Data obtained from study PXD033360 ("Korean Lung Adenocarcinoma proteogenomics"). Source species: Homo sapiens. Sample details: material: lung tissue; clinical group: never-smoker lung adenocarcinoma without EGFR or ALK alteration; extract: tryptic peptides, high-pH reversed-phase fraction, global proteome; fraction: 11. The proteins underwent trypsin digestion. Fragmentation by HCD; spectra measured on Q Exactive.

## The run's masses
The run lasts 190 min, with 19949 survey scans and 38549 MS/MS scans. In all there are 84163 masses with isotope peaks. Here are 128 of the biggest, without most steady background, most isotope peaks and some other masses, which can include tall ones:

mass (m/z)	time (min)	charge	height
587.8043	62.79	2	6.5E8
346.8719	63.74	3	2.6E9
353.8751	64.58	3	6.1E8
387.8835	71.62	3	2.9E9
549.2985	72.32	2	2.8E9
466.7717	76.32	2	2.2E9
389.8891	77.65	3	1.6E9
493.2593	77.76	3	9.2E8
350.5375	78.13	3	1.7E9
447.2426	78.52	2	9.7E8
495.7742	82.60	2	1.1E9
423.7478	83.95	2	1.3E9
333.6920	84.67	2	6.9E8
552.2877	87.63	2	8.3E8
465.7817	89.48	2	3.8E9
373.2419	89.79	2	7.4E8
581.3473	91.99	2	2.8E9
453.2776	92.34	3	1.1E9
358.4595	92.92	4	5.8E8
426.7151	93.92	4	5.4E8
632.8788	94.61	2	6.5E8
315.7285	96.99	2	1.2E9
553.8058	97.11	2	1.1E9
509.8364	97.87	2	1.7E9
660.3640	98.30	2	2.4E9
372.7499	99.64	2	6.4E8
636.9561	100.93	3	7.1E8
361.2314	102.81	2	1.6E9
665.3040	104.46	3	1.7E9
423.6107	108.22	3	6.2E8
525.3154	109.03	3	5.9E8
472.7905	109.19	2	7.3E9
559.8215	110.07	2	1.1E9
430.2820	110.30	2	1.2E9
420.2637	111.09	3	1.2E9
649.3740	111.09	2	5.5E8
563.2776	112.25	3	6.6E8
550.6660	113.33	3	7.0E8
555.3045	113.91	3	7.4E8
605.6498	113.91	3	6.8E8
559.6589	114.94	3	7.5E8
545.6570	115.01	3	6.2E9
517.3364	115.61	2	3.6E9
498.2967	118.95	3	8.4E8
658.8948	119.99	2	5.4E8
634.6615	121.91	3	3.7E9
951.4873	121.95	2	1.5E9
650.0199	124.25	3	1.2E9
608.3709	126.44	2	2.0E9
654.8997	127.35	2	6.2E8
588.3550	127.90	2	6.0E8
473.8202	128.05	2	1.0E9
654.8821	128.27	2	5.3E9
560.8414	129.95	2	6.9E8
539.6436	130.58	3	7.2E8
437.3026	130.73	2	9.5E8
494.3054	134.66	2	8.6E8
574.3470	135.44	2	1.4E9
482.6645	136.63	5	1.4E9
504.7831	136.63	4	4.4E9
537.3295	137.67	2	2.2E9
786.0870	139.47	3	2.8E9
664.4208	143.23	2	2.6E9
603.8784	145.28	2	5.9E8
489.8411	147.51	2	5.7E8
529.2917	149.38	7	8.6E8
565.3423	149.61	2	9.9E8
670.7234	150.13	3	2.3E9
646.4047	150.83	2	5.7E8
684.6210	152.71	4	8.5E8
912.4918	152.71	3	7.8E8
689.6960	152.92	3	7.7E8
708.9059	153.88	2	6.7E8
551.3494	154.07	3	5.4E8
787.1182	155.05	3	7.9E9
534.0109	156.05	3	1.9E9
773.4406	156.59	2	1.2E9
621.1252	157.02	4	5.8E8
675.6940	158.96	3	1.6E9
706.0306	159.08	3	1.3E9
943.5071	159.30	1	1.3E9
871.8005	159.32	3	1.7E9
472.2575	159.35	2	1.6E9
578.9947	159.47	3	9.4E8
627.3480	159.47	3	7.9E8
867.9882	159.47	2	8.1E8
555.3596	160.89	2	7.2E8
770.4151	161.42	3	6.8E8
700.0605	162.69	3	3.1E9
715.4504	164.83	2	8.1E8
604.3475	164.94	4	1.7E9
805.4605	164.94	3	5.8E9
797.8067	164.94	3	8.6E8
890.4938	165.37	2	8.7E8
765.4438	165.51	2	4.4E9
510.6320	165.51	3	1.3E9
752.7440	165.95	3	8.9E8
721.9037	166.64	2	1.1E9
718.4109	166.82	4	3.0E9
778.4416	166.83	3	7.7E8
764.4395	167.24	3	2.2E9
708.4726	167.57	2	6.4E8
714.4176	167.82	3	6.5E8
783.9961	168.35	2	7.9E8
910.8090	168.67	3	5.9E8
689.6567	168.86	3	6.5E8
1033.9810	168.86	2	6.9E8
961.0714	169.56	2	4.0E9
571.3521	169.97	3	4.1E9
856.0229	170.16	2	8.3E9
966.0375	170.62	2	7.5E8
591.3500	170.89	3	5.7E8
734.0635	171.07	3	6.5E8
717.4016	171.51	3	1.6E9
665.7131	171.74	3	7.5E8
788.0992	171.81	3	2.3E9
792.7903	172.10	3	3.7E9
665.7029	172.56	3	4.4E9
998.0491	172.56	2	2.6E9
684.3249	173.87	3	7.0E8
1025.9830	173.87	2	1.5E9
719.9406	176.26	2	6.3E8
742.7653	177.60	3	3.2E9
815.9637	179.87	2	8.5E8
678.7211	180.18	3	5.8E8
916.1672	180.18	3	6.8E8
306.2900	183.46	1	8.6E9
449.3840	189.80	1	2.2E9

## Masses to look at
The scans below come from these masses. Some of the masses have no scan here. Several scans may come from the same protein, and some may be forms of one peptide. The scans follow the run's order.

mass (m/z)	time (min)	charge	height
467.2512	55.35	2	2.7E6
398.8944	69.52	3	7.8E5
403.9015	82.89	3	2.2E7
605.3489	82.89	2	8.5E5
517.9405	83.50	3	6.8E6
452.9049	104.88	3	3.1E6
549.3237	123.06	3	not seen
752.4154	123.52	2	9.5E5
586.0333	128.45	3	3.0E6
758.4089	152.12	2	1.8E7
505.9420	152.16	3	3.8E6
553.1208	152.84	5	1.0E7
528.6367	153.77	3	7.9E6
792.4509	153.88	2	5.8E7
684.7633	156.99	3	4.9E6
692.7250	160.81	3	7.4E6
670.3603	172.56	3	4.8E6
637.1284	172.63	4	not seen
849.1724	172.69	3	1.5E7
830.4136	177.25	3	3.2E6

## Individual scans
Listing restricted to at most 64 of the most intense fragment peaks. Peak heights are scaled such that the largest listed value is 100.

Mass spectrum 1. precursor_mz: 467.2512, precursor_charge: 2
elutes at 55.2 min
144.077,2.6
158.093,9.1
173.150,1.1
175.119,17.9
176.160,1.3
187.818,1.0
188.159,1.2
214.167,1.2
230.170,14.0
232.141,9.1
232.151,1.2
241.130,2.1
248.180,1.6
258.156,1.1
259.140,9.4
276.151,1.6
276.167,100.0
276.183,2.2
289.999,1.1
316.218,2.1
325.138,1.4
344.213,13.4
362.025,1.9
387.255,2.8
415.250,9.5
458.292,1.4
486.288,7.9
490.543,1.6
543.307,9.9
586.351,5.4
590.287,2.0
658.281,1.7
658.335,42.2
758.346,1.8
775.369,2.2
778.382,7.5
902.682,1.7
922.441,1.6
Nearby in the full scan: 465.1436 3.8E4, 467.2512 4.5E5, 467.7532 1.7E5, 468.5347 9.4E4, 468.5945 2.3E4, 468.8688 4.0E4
Putative peptide: (+229.16)-NAAGDTR [99%]
Source protein: C-type lectin domain family 11 member A (CLEC11A, Q9Y240)
Annotated peaks: 158.093 [y(1)-NH3]; 175.119 [y(1)]; 230.170 [cleaved tag]; 258.156 [y(2)-H2O]; 259.140 [y(2)-NH3]; 276.167 [y(2)]; 316.218 [a(1)]; 344.213 [b(1)]; 387.255 [a(2)]; 415.250 [b(2)]; 458.292 [a(3)]; 486.288 [b(3)]; 543.307 [b(4)]; 590.287 [y(6)]; 658.335 [b(5)]

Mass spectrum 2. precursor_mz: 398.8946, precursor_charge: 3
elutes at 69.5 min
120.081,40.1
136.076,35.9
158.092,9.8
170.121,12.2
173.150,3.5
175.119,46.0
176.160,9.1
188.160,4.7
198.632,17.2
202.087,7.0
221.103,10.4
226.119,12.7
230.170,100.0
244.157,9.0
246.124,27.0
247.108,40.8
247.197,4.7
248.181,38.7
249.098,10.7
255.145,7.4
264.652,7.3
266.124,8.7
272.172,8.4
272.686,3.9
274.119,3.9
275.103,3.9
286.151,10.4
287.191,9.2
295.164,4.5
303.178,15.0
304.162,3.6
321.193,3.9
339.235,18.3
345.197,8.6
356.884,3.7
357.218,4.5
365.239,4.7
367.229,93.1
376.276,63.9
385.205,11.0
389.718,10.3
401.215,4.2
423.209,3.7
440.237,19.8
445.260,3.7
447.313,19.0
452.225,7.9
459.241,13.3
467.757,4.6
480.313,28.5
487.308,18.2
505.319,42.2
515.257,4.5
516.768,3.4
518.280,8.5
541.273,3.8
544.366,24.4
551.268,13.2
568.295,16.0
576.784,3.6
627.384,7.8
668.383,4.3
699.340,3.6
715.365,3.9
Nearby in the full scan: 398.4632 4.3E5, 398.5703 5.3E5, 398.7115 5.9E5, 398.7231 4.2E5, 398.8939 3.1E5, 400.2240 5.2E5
Putative peptide: (+229.16)-HLFQHQR [99%]
Source protein: Transmembrane and coiled-coil domains protein 1 (TMCC1, O94876)
Annotated peaks: 120.081 [imm(F)]; 158.092 [y(1)-NH3]; 175.119 [y(1)]; 230.170 [cleaved tag]; 286.151 [y(2)-NH3]; 303.178 [y(2)]; 339.235 [a(1)]; 367.229 [b(1)]; 423.209 [y(3)-NH3]; 440.237 [y(3)]; 480.313 [b(2)]; 551.268 [y(4)-NH3]; 568.295 [y(4)]; 627.384 [b(3)]; 715.365 [y(5)]

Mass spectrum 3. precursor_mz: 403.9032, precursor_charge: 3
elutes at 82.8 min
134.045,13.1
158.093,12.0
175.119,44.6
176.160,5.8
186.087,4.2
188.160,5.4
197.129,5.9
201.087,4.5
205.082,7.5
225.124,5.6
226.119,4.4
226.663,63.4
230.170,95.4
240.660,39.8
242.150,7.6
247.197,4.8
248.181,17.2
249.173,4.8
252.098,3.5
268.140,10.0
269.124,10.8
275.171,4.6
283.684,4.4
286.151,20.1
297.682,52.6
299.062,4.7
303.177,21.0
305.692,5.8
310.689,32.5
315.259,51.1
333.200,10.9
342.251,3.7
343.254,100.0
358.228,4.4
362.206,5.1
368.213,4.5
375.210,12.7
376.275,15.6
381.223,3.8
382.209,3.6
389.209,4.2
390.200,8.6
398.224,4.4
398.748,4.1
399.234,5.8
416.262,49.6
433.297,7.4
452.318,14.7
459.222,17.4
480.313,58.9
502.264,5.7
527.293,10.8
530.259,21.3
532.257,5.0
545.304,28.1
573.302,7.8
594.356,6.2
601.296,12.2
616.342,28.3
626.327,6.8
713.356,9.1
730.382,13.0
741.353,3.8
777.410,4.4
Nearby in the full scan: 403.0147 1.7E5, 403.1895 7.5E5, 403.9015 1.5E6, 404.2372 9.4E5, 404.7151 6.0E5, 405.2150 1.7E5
Putative peptide: (+229.16)-IHNAELQR [99%]
Source protein: Aspartate--tRNA ligase, mitochondrial (DARS2, Q6PI48)
Annotated peaks: 158.093 [y(1)-NH3]; 175.119 [y(1)]; 186.087 [int NA]; 201.087 [int AE]; 230.170 [cleaved tag]; 240.660 [b(2)²⁺]; 242.150 [int LQ]; 286.151 [y(2)-NH3]; 297.682 [b(3)²⁺]; 303.177 [y(2)]; 315.259 [a(1)]; 333.200 [b(4)²⁺]; 343.254 [b(1)]; 389.209 [b(5)-NH3²⁺]; 398.224 [precursor-NH3³⁺]; 399.234 [y(3)-NH3]; 416.262 [y(3)]; 452.318 [a(2)]; 480.313 [b(2)]; 527.293 [y(4)-H2O]; 545.304 [y(4)]; 594.356 [b(3)]; 616.342 [y(5)]; 713.356 [y(6)-NH3]; 730.382 [y(6)]; 777.410 [b(5)-NH3]

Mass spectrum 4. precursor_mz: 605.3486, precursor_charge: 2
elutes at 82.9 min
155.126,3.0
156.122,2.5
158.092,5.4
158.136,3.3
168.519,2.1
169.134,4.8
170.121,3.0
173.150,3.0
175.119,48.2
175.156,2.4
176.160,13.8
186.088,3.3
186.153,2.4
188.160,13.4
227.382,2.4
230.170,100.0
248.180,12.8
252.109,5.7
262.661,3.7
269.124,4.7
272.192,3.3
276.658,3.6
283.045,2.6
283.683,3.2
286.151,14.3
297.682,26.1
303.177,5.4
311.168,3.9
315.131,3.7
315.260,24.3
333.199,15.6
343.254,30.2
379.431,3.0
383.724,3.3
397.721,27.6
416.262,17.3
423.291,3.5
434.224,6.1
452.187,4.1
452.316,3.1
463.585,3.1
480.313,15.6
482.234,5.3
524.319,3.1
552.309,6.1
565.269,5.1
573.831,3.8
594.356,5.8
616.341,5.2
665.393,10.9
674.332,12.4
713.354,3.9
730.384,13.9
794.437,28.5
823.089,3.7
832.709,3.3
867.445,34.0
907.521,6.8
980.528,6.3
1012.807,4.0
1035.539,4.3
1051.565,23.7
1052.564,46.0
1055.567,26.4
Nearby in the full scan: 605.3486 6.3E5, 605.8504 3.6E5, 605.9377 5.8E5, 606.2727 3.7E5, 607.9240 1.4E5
The same neutral mass as scan 3, in a different charge state and at about the same time. Shared peaks include scan 3's b(2), b(3), b(4)²⁺, y(1), y(2), y(3), y(5) and y(6).
Putative peptide: (+229.16)-IHNAELQR [99%]
Source protein: Aspartate--tRNA ligase, mitochondrial (DARS2, Q6PI48)
Annotated peaks: 158.092 [y(1)-NH3]; 175.119 [y(1)]; 186.088 [int NA]; 230.170 [cleaved tag]; 252.109 [int HN]; 286.151 [y(2)-NH3]; 303.177 [y(2)]; 315.131 [int NAE]; 315.260 [a(1)]; 333.199 [b(4)²⁺]; 343.254 [b(1)]; 397.721 [b(5)²⁺]; 416.262 [y(3)]; 434.224 [y(7)²⁺]; 452.187 [int HNAE]; 452.316 [a(2)]; 480.313 [b(2)]; 594.356 [b(3)]; 616.341 [y(5)]; 665.393 [b(4)]; 713.354 [y(6)-NH3]; 730.384 [y(6)]; 794.437 [b(5)]; 867.445 [y(7)]; 907.521 [b(6)]

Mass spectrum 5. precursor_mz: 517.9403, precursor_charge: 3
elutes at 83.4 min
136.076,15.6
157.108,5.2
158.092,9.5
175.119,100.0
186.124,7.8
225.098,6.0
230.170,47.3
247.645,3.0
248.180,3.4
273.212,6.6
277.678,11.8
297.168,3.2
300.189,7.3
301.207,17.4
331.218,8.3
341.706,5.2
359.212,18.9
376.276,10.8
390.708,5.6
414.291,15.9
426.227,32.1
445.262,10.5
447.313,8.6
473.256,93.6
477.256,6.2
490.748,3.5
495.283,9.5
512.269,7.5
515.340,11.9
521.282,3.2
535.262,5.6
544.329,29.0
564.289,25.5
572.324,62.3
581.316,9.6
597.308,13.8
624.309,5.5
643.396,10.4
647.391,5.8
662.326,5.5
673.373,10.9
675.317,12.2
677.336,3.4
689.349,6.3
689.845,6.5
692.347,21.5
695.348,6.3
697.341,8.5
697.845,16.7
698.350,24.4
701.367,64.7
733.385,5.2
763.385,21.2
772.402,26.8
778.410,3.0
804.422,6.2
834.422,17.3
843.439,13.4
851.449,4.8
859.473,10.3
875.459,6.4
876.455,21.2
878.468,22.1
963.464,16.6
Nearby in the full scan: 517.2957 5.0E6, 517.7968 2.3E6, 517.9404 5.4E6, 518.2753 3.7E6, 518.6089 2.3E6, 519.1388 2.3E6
Putative peptide: (+229.16)-ENVEAAQSYRR [99%]
Source protein: Cytokine receptor-like factor 3 (CRLF3, Q8IUI8)
Annotated peaks: 136.076 [imm(Y)]; 157.108 [y(1)-H2O]; 158.092 [y(1)-NH3]; 175.119 [y(1)]; 230.170 [cleaved tag]; 247.645 [y(3)²⁺]; 331.218 [y(2)]; 359.212 [b(1)]; 390.708 [y(6)²⁺]; 426.227 [y(7)²⁺]; 445.262 [a(2)]; 473.256 [b(2)]; 477.256 [y(3)-NH3]; 490.748 [y(8)²⁺]; 512.269 [precursor-NH3³⁺]; 535.262 [int QSYR]; 544.329 [a(3)]; 564.289 [y(4)-NH3]; 572.324 [b(3)]; 581.316 [y(4)]; 597.308 [y(10)²⁺]; 673.373 [a(4)]; 689.349 [b(10)²⁺]; 689.845 [b(10)²⁺+i]; 692.347 [y(5)-NH3]; 701.367 [b(4)]; 763.385 [y(6)-NH3]; 772.402 [b(5)]; 834.422 [y(7)-NH3]; 843.439 [b(6)]; 851.449 [y(7)]; 963.464 [y(8)-NH3]

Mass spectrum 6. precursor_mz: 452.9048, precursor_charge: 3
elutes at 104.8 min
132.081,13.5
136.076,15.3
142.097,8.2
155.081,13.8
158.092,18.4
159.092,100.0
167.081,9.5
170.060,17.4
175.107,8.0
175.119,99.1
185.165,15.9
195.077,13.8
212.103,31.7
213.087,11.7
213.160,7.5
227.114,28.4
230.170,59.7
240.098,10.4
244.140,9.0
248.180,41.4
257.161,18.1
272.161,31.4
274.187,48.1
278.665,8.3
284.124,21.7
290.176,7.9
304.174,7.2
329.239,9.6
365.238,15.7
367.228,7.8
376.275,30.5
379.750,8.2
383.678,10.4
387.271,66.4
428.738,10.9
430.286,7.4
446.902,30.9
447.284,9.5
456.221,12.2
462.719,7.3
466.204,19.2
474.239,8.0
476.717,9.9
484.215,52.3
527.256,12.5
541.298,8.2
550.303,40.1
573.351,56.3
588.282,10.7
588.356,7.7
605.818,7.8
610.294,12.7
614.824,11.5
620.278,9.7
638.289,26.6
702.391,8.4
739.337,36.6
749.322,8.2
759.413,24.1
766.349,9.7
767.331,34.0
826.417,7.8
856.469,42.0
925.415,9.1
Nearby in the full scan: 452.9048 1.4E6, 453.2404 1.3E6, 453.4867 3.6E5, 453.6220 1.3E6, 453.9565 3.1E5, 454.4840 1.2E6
Putative peptide: not identified

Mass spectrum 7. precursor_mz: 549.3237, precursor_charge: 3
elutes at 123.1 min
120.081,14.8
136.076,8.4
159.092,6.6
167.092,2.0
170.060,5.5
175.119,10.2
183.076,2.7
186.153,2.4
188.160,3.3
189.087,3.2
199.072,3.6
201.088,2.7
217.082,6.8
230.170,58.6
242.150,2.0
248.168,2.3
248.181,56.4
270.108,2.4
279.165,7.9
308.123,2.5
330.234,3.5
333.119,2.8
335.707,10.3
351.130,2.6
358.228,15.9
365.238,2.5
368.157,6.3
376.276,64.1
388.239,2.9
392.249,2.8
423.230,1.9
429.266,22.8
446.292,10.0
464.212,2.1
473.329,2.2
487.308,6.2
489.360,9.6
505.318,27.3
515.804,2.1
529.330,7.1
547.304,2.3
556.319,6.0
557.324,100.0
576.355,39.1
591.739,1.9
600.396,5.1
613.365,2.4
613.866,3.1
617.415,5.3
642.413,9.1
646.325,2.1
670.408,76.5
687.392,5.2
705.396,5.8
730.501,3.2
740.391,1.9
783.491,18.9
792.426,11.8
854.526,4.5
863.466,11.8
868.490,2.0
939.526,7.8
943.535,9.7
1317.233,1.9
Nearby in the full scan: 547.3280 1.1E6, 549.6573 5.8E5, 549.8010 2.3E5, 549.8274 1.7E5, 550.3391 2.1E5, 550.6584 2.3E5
Putative peptide: (+229.16)-QAQILASEAEK(+229.16) [99%]
Source protein: Stomatin-like protein 2, mitochondrial (STOML2, Q9UJZ1)
Annotated peaks: 183.076 [int EA-H2O]; 189.087 [int SE-CO]; 199.072 [int SE-H2O]; 201.088 [int EA]; 217.082 [int SE]; 230.170 [cleaved tag]; 242.150 [int QI]; 330.234 [a(1)]; 358.228 [b(1)]; 376.276 [y(1)]; 423.230 [y(6)-H2O²⁺]; 429.266 [b(2)]; 487.308 [y(2)-H2O]; 505.318 [y(2)]; 529.330 [a(3)]; 557.324 [b(3)]; 576.355 [y(3)]; 642.413 [a(4)]; 670.408 [b(4)]; 687.392 [y(4)-H2O]; 705.396 [y(4)]; 783.491 [b(5)]; 792.426 [y(5)]; 854.526 [b(6)]; 863.466 [y(6)]

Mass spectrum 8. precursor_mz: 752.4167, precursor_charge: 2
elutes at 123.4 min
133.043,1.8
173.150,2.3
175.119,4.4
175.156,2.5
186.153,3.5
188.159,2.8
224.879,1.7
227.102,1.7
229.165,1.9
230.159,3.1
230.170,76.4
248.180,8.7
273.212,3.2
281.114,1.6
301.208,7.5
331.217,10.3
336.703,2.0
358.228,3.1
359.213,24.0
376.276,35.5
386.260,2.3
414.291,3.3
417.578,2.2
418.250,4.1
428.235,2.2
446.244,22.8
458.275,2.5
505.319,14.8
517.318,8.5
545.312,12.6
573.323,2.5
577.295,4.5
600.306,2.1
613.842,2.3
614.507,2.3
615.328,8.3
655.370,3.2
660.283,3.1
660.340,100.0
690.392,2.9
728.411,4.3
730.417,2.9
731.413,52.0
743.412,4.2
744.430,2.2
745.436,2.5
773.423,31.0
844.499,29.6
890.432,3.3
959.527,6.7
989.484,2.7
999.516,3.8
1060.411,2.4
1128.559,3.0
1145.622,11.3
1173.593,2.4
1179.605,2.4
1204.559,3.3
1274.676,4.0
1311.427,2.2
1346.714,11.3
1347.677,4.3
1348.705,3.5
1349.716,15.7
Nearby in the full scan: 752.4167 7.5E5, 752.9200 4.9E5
Putative peptide: (+229.16)-ESVDLPEEK(+229.16) [99%]
Source protein: Protein ELYS (AHCTF1, Q8WYP5)
Annotated peaks: 227.102 [int PE]; 230.170 [cleaved tag]; 331.217 [a(1)]; 359.213 [b(1)]; 376.276 [y(1)]; 418.250 [a(2)]; 428.235 [b(2)-H2O]; 446.244 [b(2)]; 505.319 [y(2)]; 517.318 [a(3)]; 545.312 [b(3)]; 573.323 [y(8)²⁺]; 660.340 [b(4)]; 731.413 [y(4)]; 743.412 [precursor-H2O²⁺]; 773.423 [b(5)]; 844.499 [y(5)]; 959.527 [y(6)]; 999.516 [b(7)]; 1128.559 [b(8)]; 1145.622 [y(8)]

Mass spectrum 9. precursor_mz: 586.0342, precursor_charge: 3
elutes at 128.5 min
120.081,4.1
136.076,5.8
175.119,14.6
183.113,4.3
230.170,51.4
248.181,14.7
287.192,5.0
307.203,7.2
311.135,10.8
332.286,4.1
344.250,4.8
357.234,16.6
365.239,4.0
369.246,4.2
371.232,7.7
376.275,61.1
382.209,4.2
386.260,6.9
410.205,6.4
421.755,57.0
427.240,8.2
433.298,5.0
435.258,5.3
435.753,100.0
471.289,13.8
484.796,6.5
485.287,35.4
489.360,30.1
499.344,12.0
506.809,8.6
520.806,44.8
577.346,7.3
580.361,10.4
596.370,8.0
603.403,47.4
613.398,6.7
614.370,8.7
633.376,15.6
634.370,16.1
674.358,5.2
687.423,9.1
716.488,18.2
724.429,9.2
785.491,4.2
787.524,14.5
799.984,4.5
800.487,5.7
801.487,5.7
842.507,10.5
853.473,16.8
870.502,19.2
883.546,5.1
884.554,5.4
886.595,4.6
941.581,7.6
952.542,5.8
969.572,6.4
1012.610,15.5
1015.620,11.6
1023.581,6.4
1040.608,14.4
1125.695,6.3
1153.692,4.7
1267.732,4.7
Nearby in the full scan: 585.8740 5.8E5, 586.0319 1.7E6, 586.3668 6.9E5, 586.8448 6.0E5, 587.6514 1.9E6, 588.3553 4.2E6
Putative peptide: (+229.16)-RLNQEVALNLK(+229.16) [99%]
Source protein: Protein ELYS (AHCTF1, Q8WYP5)
Annotated peaks: 230.170 [cleaved tag]; 307.203 [b(3)²⁺]; 371.232 [b(4)²⁺]; 376.275 [y(1)]; 427.240 [b(5)-NH3²⁺]; 435.753 [b(5)²⁺]; 485.287 [b(6)²⁺]; 489.360 [y(2)]; 520.806 [b(7)²⁺]; 577.346 [b(8)²⁺]; 580.361 [precursor-NH3³⁺]; 596.370 [b(3)-NH3]; 603.403 [y(3)]; 613.398 [b(3)]; 634.370 [b(9)²⁺]; 716.488 [y(4)]; 724.429 [b(4)-NH3]; 787.524 [y(5)]; 842.507 [a(5)]; 853.473 [b(5)-NH3]; 870.502 [b(5)]; 886.595 [y(6)]; 952.542 [b(6)-NH3]; 969.572 [b(6)]; 1012.610 [a(7)]; 1023.581 [b(7)-NH3]; 1040.608 [b(7)]; 1125.695 [a(8)]; 1153.692 [b(8)]; 1267.732 [b(9)]

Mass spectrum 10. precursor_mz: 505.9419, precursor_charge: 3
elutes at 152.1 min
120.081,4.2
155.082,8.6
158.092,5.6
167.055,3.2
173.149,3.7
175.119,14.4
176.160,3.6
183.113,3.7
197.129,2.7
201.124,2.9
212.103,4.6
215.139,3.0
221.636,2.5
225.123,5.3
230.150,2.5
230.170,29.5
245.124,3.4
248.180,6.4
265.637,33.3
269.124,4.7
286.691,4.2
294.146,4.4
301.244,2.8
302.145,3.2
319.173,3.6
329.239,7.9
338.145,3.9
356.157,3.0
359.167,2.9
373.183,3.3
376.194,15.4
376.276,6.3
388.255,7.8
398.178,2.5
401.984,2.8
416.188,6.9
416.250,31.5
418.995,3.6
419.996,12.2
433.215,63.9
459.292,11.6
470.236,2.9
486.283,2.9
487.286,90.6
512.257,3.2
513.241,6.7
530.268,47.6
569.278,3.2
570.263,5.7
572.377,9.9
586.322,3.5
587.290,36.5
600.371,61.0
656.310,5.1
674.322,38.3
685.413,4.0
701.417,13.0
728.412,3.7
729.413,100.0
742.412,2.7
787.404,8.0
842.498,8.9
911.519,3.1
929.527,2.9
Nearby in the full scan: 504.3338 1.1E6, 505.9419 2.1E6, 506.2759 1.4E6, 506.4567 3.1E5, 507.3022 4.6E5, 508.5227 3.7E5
Putative peptide: (+229.16)-WAIELSGPGGGSR [99%]
Source protein: ER membrane protein complex subunit 4 (EMC4, Q5J8M3)
Annotated peaks: 155.082 [int GP]; 158.092 [y(1)-NH3]; 175.119 [y(1)]; 183.113 [int LS-H2O]; 201.124 [int LS]; 212.103 [int GPG]; 230.170 [cleaved tag]; 245.124 [y(2)-NH3]; 265.637 [y(6)²⁺]; 269.124 [int GPGG]; 294.146 [y(7)²⁺]; 302.145 [y(3)-NH3]; 319.173 [y(3)]; 356.157 [int PGGGS]; 359.167 [y(4)-NH3]; 376.194 [y(4)]; 388.255 [a(1)]; 416.188 [y(5)-NH3]; 416.250 [b(1)]; 433.215 [y(5)]; 459.292 [a(2)]; 487.286 [b(2)]; 512.257 [y(6)-H2O]; 513.241 [y(6)-NH3]; 530.268 [y(6)]; 569.278 [y(7)-H2O]; 570.263 [y(7)-NH3]; 572.377 [a(3)]; 587.290 [y(7)]; 600.371 [b(3)]; 656.310 [y(8)-H2O]; 674.322 [y(8)]; 701.417 [a(4)]; 729.413 [b(4)]; 787.404 [y(9)]; 842.498 [b(5)]; 911.519 [b(6)-H2O]; 929.527 [b(6)]

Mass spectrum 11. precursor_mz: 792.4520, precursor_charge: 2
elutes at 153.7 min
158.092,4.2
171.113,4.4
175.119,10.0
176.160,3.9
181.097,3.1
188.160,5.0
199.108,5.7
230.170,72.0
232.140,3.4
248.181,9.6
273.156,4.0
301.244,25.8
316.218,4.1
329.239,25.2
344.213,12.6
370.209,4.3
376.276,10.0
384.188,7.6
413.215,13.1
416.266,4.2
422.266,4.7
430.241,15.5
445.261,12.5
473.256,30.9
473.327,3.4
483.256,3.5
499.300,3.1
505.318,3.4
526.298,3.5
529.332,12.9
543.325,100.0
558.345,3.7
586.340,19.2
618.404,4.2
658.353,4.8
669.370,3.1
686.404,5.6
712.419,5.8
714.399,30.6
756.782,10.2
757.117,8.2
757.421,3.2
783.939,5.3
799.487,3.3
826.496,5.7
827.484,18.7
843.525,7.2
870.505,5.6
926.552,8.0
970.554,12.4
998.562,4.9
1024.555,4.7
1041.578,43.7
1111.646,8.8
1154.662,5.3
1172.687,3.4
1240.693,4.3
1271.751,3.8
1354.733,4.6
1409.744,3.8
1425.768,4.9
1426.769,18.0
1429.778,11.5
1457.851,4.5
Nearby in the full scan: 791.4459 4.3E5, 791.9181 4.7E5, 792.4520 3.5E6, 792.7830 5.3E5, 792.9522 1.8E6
Putative peptide: (+229.16)-NELQLVDLPTGR [99%]
Source protein: WD repeat-containing protein 11 (WDR11, Q9BZH6)
Annotated peaks: 158.092 [y(1)-NH3]; 171.113 [int PT-CO]; 175.119 [y(1)]; 181.097 [int PT-H2O]; 199.108 [int PT]; 230.170 [cleaved tag]; 232.140 [y(2)]; 316.218 [a(1)]; 344.213 [b(1)]; 370.209 [y(7)-H2O²⁺]; 413.215 [y(4)-NH3]; 430.241 [y(4)]; 445.261 [a(2)]; 473.256 [b(2)]; 526.298 [y(5)-NH3]; 543.325 [y(5)]; 558.345 [a(3)]; 586.340 [b(3)]; 658.353 [y(6)]; 686.404 [a(4)]; 714.399 [b(4)]; 757.421 [y(7)]; 783.939 [precursor-NH3²⁺]; 799.487 [a(5)]; 827.484 [b(5)]; 870.505 [y(8)]; 926.552 [b(6)]; 998.562 [y(9)]; 1024.555 [b(7)-NH3]; 1041.578 [b(7)]; 1111.646 [y(10)]; 1154.662 [b(8)]; 1240.693 [y(11)]

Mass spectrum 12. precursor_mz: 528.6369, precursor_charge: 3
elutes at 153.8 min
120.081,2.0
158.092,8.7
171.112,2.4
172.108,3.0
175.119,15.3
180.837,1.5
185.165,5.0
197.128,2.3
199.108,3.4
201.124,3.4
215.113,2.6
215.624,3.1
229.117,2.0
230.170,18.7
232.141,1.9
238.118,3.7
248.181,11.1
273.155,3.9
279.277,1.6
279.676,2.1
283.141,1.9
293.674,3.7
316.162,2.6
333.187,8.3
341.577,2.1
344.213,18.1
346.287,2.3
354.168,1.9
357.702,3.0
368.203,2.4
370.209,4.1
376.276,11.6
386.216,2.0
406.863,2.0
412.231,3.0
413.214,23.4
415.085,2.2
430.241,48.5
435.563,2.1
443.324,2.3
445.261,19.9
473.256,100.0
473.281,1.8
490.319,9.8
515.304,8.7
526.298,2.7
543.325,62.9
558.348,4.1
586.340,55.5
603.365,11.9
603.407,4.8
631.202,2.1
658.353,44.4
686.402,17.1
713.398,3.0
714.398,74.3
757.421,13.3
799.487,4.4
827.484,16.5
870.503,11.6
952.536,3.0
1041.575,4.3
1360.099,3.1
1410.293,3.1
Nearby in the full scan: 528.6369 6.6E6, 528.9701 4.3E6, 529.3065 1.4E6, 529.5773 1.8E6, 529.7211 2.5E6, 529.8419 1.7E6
Same neutral mass as scan 11, in a different charge state and at about the same time. The peaks in common include that scan's b(7), y(1), y(2), y(4), y(5), y(6), y(7) and y(8).
Putative peptide: (+229.16)-NELQLVDLPTGR [99%]
Source protein: WD repeat-containing protein 11 (WDR11, Q9BZH6)
Annotated peaks: 158.092 [y(1)-NH3]; 171.112 [int PT-CO]; 175.119 [y(1)]; 199.108 [int PT]; 201.124 [int DL-CO]; 215.113 [y(2)-NH3]; 215.624 [y(4)²⁺]; 229.117 [int DL]; 230.170 [cleaved tag]; 232.141 [y(2)]; 316.162 [y(3)-NH3]; 333.187 [y(3)]; 344.213 [b(1)]; 370.209 [y(7)-H2O²⁺]; 412.231 [y(4)-H2O]; 413.214 [y(4)-NH3]; 430.241 [y(4)]; 445.261 [a(2)]; 473.256 [b(2)]; 526.298 [y(5)-NH3]; 543.325 [y(5)]; 558.348 [a(3)]; 586.340 [b(3)]; 658.353 [y(6)]; 686.402 [a(4)]; 714.398 [b(4)]; 757.421 [y(7)]; 799.487 [a(5)]; 827.484 [b(5)]; 870.503 [y(8)]; 1041.575 [b(7)]

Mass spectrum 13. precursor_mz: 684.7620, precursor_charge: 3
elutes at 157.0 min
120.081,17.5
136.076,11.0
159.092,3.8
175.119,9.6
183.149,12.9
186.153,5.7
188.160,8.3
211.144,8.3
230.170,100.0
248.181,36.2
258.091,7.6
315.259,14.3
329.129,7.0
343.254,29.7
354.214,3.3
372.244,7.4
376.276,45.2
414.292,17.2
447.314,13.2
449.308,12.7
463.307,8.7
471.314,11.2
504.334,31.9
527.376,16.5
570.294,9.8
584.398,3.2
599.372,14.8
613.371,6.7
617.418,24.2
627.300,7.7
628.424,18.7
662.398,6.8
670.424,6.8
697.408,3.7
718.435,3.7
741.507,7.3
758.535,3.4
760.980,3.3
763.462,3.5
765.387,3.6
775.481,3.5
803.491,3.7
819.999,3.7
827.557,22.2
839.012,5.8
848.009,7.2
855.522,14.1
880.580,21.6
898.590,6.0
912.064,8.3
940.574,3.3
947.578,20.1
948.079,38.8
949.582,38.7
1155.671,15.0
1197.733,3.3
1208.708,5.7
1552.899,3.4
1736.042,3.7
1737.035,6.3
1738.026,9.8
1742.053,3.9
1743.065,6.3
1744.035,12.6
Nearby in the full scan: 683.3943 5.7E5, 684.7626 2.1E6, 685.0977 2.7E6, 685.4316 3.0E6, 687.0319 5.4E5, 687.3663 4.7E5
Putative peptide: (+229.16)-LALTLRPC(+57.02)APILGAK(+229.16) [99%]
Source protein: DNA polymerase delta catalytic subunit (POLD1, P28340)
Annotated peaks: 183.149 [int PI-CO]; 211.144 [int PI]; 230.170 [cleaved tag]; 258.091 [int PC(+57.02)]; 315.259 [a(1)]; 329.129 [int PC(+57.02)A]; 343.254 [b(1)]; 376.276 [y(1)]; 414.292 [b(2)]; 447.314 [y(2)]; 449.308 [b(6)²⁺]; 504.334 [y(3)]; 527.376 [b(3)]; 613.371 [b(9)²⁺]; 617.418 [y(4)]; 628.424 [b(4)]; 718.435 [b(11)²⁺]; 741.507 [b(5)]; 763.462 [y(12)²⁺]; 803.491 [b(13)²⁺]; 819.999 [y(13)²⁺]; 827.557 [y(6)]; 839.012 [b(14)²⁺]; 855.522 [y(14)²⁺]; 880.580 [b(6)-NH3]; 898.590 [y(7)]; 1155.671 [y(9)]; 1208.708 [b(9)-NH3]

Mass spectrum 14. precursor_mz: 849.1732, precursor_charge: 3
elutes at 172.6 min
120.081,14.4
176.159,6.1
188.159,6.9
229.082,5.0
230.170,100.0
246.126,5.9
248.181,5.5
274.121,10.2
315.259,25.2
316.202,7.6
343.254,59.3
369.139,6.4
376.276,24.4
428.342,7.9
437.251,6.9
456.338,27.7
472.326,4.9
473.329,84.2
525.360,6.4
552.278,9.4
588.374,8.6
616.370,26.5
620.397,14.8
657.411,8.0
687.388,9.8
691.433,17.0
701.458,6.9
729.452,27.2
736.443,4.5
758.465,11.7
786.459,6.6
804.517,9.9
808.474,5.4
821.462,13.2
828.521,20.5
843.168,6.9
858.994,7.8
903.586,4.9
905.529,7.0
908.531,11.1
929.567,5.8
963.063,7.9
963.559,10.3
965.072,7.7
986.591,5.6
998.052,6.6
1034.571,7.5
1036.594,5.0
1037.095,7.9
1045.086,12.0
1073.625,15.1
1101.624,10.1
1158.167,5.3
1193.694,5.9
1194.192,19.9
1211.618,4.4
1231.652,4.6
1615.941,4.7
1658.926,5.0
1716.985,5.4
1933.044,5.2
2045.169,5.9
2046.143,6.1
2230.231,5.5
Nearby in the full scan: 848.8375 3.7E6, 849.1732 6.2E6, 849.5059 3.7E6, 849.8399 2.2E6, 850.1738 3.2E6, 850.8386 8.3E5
Putative peptide: (+229.16)-LIC(+57.02)LVTGSPSIRDVIAFPK(+229.16) selected as M+1 [99%]
Source protein: Aspartate--tRNA ligase, mitochondrial (DARS2, Q6PI48)
Annotated peaks: 120.081 [imm(F)]; 230.170 [cleaved tag]; 246.126 [int IC(+57.02)-CO]; 274.121 [int IC(+57.02)]; 315.259 [a(1)]; 343.254 [b(1)]; 376.276 [y(1)]; 428.342 [a(2)]; 456.338 [b(2)]; 473.329 [y(2)]; 588.374 [a(3)]; 616.370 [b(3)]; 620.397 [y(3)]; 691.433 [y(4)]; 701.458 [a(4)]; 729.452 [b(4)]; 736.443 [y(11)²⁺]; 804.517 [y(5)]; 808.474 [y(13)²⁺]; 821.462 [b(13)²⁺]; 828.521 [b(5)]; 843.168 [precursor-NH3³⁺]; 858.994 [y(14)²⁺]; 903.586 [y(6)]; 908.531 [y(15)²⁺]; 929.567 [b(6)]; 963.063 [b(16)²⁺]; 963.559 [b(16)²⁺+i]; 965.072 [y(16)²⁺]; 986.591 [b(7)]; 1036.594 [b(17)²⁺]; 1037.095 [b(17)²⁺+i]; 1045.086 [y(17)²⁺]; 1073.625 [b(8)]; 1101.624 [y(18)²⁺]; 1615.941 [y(13)]; 1716.985 [y(14)]

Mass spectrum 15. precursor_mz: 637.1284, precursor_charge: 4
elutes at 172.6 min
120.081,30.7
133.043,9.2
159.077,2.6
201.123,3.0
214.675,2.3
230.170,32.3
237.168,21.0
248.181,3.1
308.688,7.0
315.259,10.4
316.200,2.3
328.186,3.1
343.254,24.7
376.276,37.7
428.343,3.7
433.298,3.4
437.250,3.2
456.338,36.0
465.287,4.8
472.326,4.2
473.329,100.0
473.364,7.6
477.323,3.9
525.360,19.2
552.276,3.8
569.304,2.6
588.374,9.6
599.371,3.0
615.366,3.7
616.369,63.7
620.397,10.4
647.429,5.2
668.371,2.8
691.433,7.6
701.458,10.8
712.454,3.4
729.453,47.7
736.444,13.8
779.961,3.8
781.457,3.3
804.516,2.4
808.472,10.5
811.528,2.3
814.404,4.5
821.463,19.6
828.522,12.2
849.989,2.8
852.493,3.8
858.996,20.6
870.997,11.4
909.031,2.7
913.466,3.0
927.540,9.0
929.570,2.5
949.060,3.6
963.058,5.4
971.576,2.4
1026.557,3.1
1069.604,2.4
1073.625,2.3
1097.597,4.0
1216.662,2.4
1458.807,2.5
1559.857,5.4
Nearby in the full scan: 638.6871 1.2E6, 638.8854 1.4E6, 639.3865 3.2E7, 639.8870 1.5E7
Putative peptide: (+229.16)-LIC(+57.02)LVTGSPSIRDVIAFPK(+229.16) selected as M+1 [99%]
Source protein: Aspartate--tRNA ligase, mitochondrial (DARS2, Q6PI48)
Annotated peaks: 120.081 [imm(F)]; 133.043 [imm(C(cam))]; 159.077 [int TG]; 201.123 [int VT]; 230.170 [cleaved tag]; 237.168 [y(2)²⁺]; 315.259 [a(1)]; 328.186 [int DVI]; 343.254 [b(1)]; 376.276 [y(1)]; 428.343 [a(2)]; 456.338 [b(2)]; 473.329 [y(2)]; 569.304 [int PSIRD]; 588.374 [a(3)]; 616.369 [b(3)]; 620.397 [y(3)]; 668.371 [int PSIRDV]; 691.433 [y(4)]; 701.458 [a(4)]; 729.453 [b(4)]; 736.444 [y(11)²⁺]; 779.961 [y(12)²⁺]; 804.516 [y(5)]; 808.472 [y(13)²⁺]; 821.463 [b(13)²⁺]; 828.522 [b(5)]; 849.989 [y(14)-H2O²⁺]; 858.996 [y(14)²⁺]; 870.997 [b(14)²⁺]; 927.540 [b(15)²⁺]; 929.570 [b(6)]; 963.058 [b(16)²⁺]; 1073.625 [b(8)]

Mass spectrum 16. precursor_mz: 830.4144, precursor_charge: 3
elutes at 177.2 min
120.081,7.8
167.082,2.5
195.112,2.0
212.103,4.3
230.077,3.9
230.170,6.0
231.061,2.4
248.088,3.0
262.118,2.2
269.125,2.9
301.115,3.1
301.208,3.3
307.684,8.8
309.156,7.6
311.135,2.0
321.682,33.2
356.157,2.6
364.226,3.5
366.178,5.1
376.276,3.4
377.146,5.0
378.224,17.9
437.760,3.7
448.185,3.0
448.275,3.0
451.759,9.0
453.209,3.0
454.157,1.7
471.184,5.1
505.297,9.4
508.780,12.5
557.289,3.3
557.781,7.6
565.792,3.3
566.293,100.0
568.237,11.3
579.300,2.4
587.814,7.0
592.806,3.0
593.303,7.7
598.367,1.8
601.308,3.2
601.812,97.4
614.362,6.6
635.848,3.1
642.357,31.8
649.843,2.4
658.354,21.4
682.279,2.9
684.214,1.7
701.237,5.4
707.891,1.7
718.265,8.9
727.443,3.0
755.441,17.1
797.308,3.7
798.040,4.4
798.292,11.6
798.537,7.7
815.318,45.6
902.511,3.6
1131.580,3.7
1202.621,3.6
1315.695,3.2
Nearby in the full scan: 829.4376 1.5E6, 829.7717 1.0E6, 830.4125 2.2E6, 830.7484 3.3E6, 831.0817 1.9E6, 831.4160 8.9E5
Putative peptide: (+229.16)-AFGHIFNDALVFLPPNGSDND [99%]
Source protein: C1GALT1-specific chaperone 1 (C1GALT1C1, Q96EU7)
Annotated peaks: 120.081 [imm(F)]; 195.112 [int PP]; 212.103 [int PN]; 230.077 [y(2)-H2O]; 230.170 [cleaved tag]; 231.061 [y(2)-NH3]; 248.088 [y(2)]; 262.118 [int FN]; 269.125 [int PNG]; 301.115 [int NDA]; 301.208 [b(1)]; 309.156 [int PPN]; 321.682 [b(4)²⁺]; 356.157 [int PNGS]; 366.178 [int PPNG]; 377.146 [int FND]; 378.224 [b(5)²⁺]; 448.185 [int FNDA]; 448.275 [b(2)]; 451.759 [b(6)²⁺]; 453.209 [int PPNGS]; 471.184 [int PNGSD]; 505.297 [b(3)]; 508.780 [b(7)²⁺]; 557.289 [b(8)-H2O²⁺]; 557.781 [b(8)-NH3²⁺]; 566.293 [b(8)²⁺]; 568.237 [int PPNGSD]; 592.806 [b(9)-H2O²⁺]; 593.303 [b(9)-NH3²⁺]; 601.812 [b(9)²⁺]; 614.362 [a(4)]; 642.357 [b(4)]; 649.843 [b(10)-NH3²⁺]; 658.354 [b(10)²⁺]; 701.237 [y(7)-NH3]; 707.891 [b(11)²⁺]; 718.265 [y(7)]; 727.443 [a(5)]; 755.441 [b(5)]; 797.308 [y(8)-H2O]; 798.292 [y(8)-NH3]; 815.318 [y(8)]; 902.511 [b(6)]; 1131.580 [b(8)]; 1202.621 [b(9)]; 1315.695 [b(10)]

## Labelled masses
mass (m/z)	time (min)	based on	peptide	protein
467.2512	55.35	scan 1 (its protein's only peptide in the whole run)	(+229.16)-NAAGDTR	CLEC11A (rests on one peptide)
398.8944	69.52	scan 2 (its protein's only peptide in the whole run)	(+229.16)-HLFQHQR	TMCC1 (rests on one peptide)
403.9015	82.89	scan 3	(+229.16)-IHNAELQR	DARS2
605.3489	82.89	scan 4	(+229.16)-IHNAELQR	DARS2
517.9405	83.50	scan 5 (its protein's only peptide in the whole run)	(+229.16)-ENVEAAQSYRR	CRLF3 (rests on one peptide)
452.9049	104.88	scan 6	unknown	-
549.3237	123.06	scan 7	(+229.16)-QAQILASEAEK(+229.16)	STOML2
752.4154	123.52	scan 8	(+229.16)-ESVDLPEEK(+229.16)	AHCTF1
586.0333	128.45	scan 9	(+229.16)-RLNQEVALNLK(+229.16)	AHCTF1
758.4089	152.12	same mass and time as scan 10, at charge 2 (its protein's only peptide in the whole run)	(+229.16)-WAIELSGPGGGSR	EMC4 (rests on one peptide)
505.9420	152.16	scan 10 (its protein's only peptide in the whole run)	(+229.16)-WAIELSGPGGGSR	EMC4 (rests on one peptide)
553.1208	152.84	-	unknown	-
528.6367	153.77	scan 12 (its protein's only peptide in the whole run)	(+229.16)-NELQLVDLPTGR	WDR11 (rests on one peptide)
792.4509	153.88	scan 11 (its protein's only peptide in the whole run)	(+229.16)-NELQLVDLPTGR	WDR11 (rests on one peptide)
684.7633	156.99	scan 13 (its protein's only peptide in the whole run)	(+229.16)-LALTLRPC(+57.02)APILGAK(+229.16)	POLD1 (rests on one peptide)
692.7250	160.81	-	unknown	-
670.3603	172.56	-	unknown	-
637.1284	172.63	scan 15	(+229.16)-LIC(+57.02)LVTGSPSIRDVIAFPK(+229.16) selected as M+1	DARS2
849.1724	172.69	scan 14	(+229.16)-LIC(+57.02)LVTGSPSIRDVIAFPK(+229.16) selected as M+1	DARS2
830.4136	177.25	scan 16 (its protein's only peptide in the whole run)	(+229.16)-AFGHIFNDALVFLPPNGSDND	C1GALT1C1 (rests on one peptide)

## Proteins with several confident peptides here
- Scans 3, 4, 14 and 15: 2 peptides of Aspartate--tRNA ligase, mitochondrial (DARS2, Q6PI48). These scans cover residues 543-550 and 588-606 of its 645 residues.
- Scans 8 and 9: 2 peptides of Protein ELYS (AHCTF1, Q8WYP5). These scans cover residues 1477-1487 and 1499-1507 of its 2266 residues.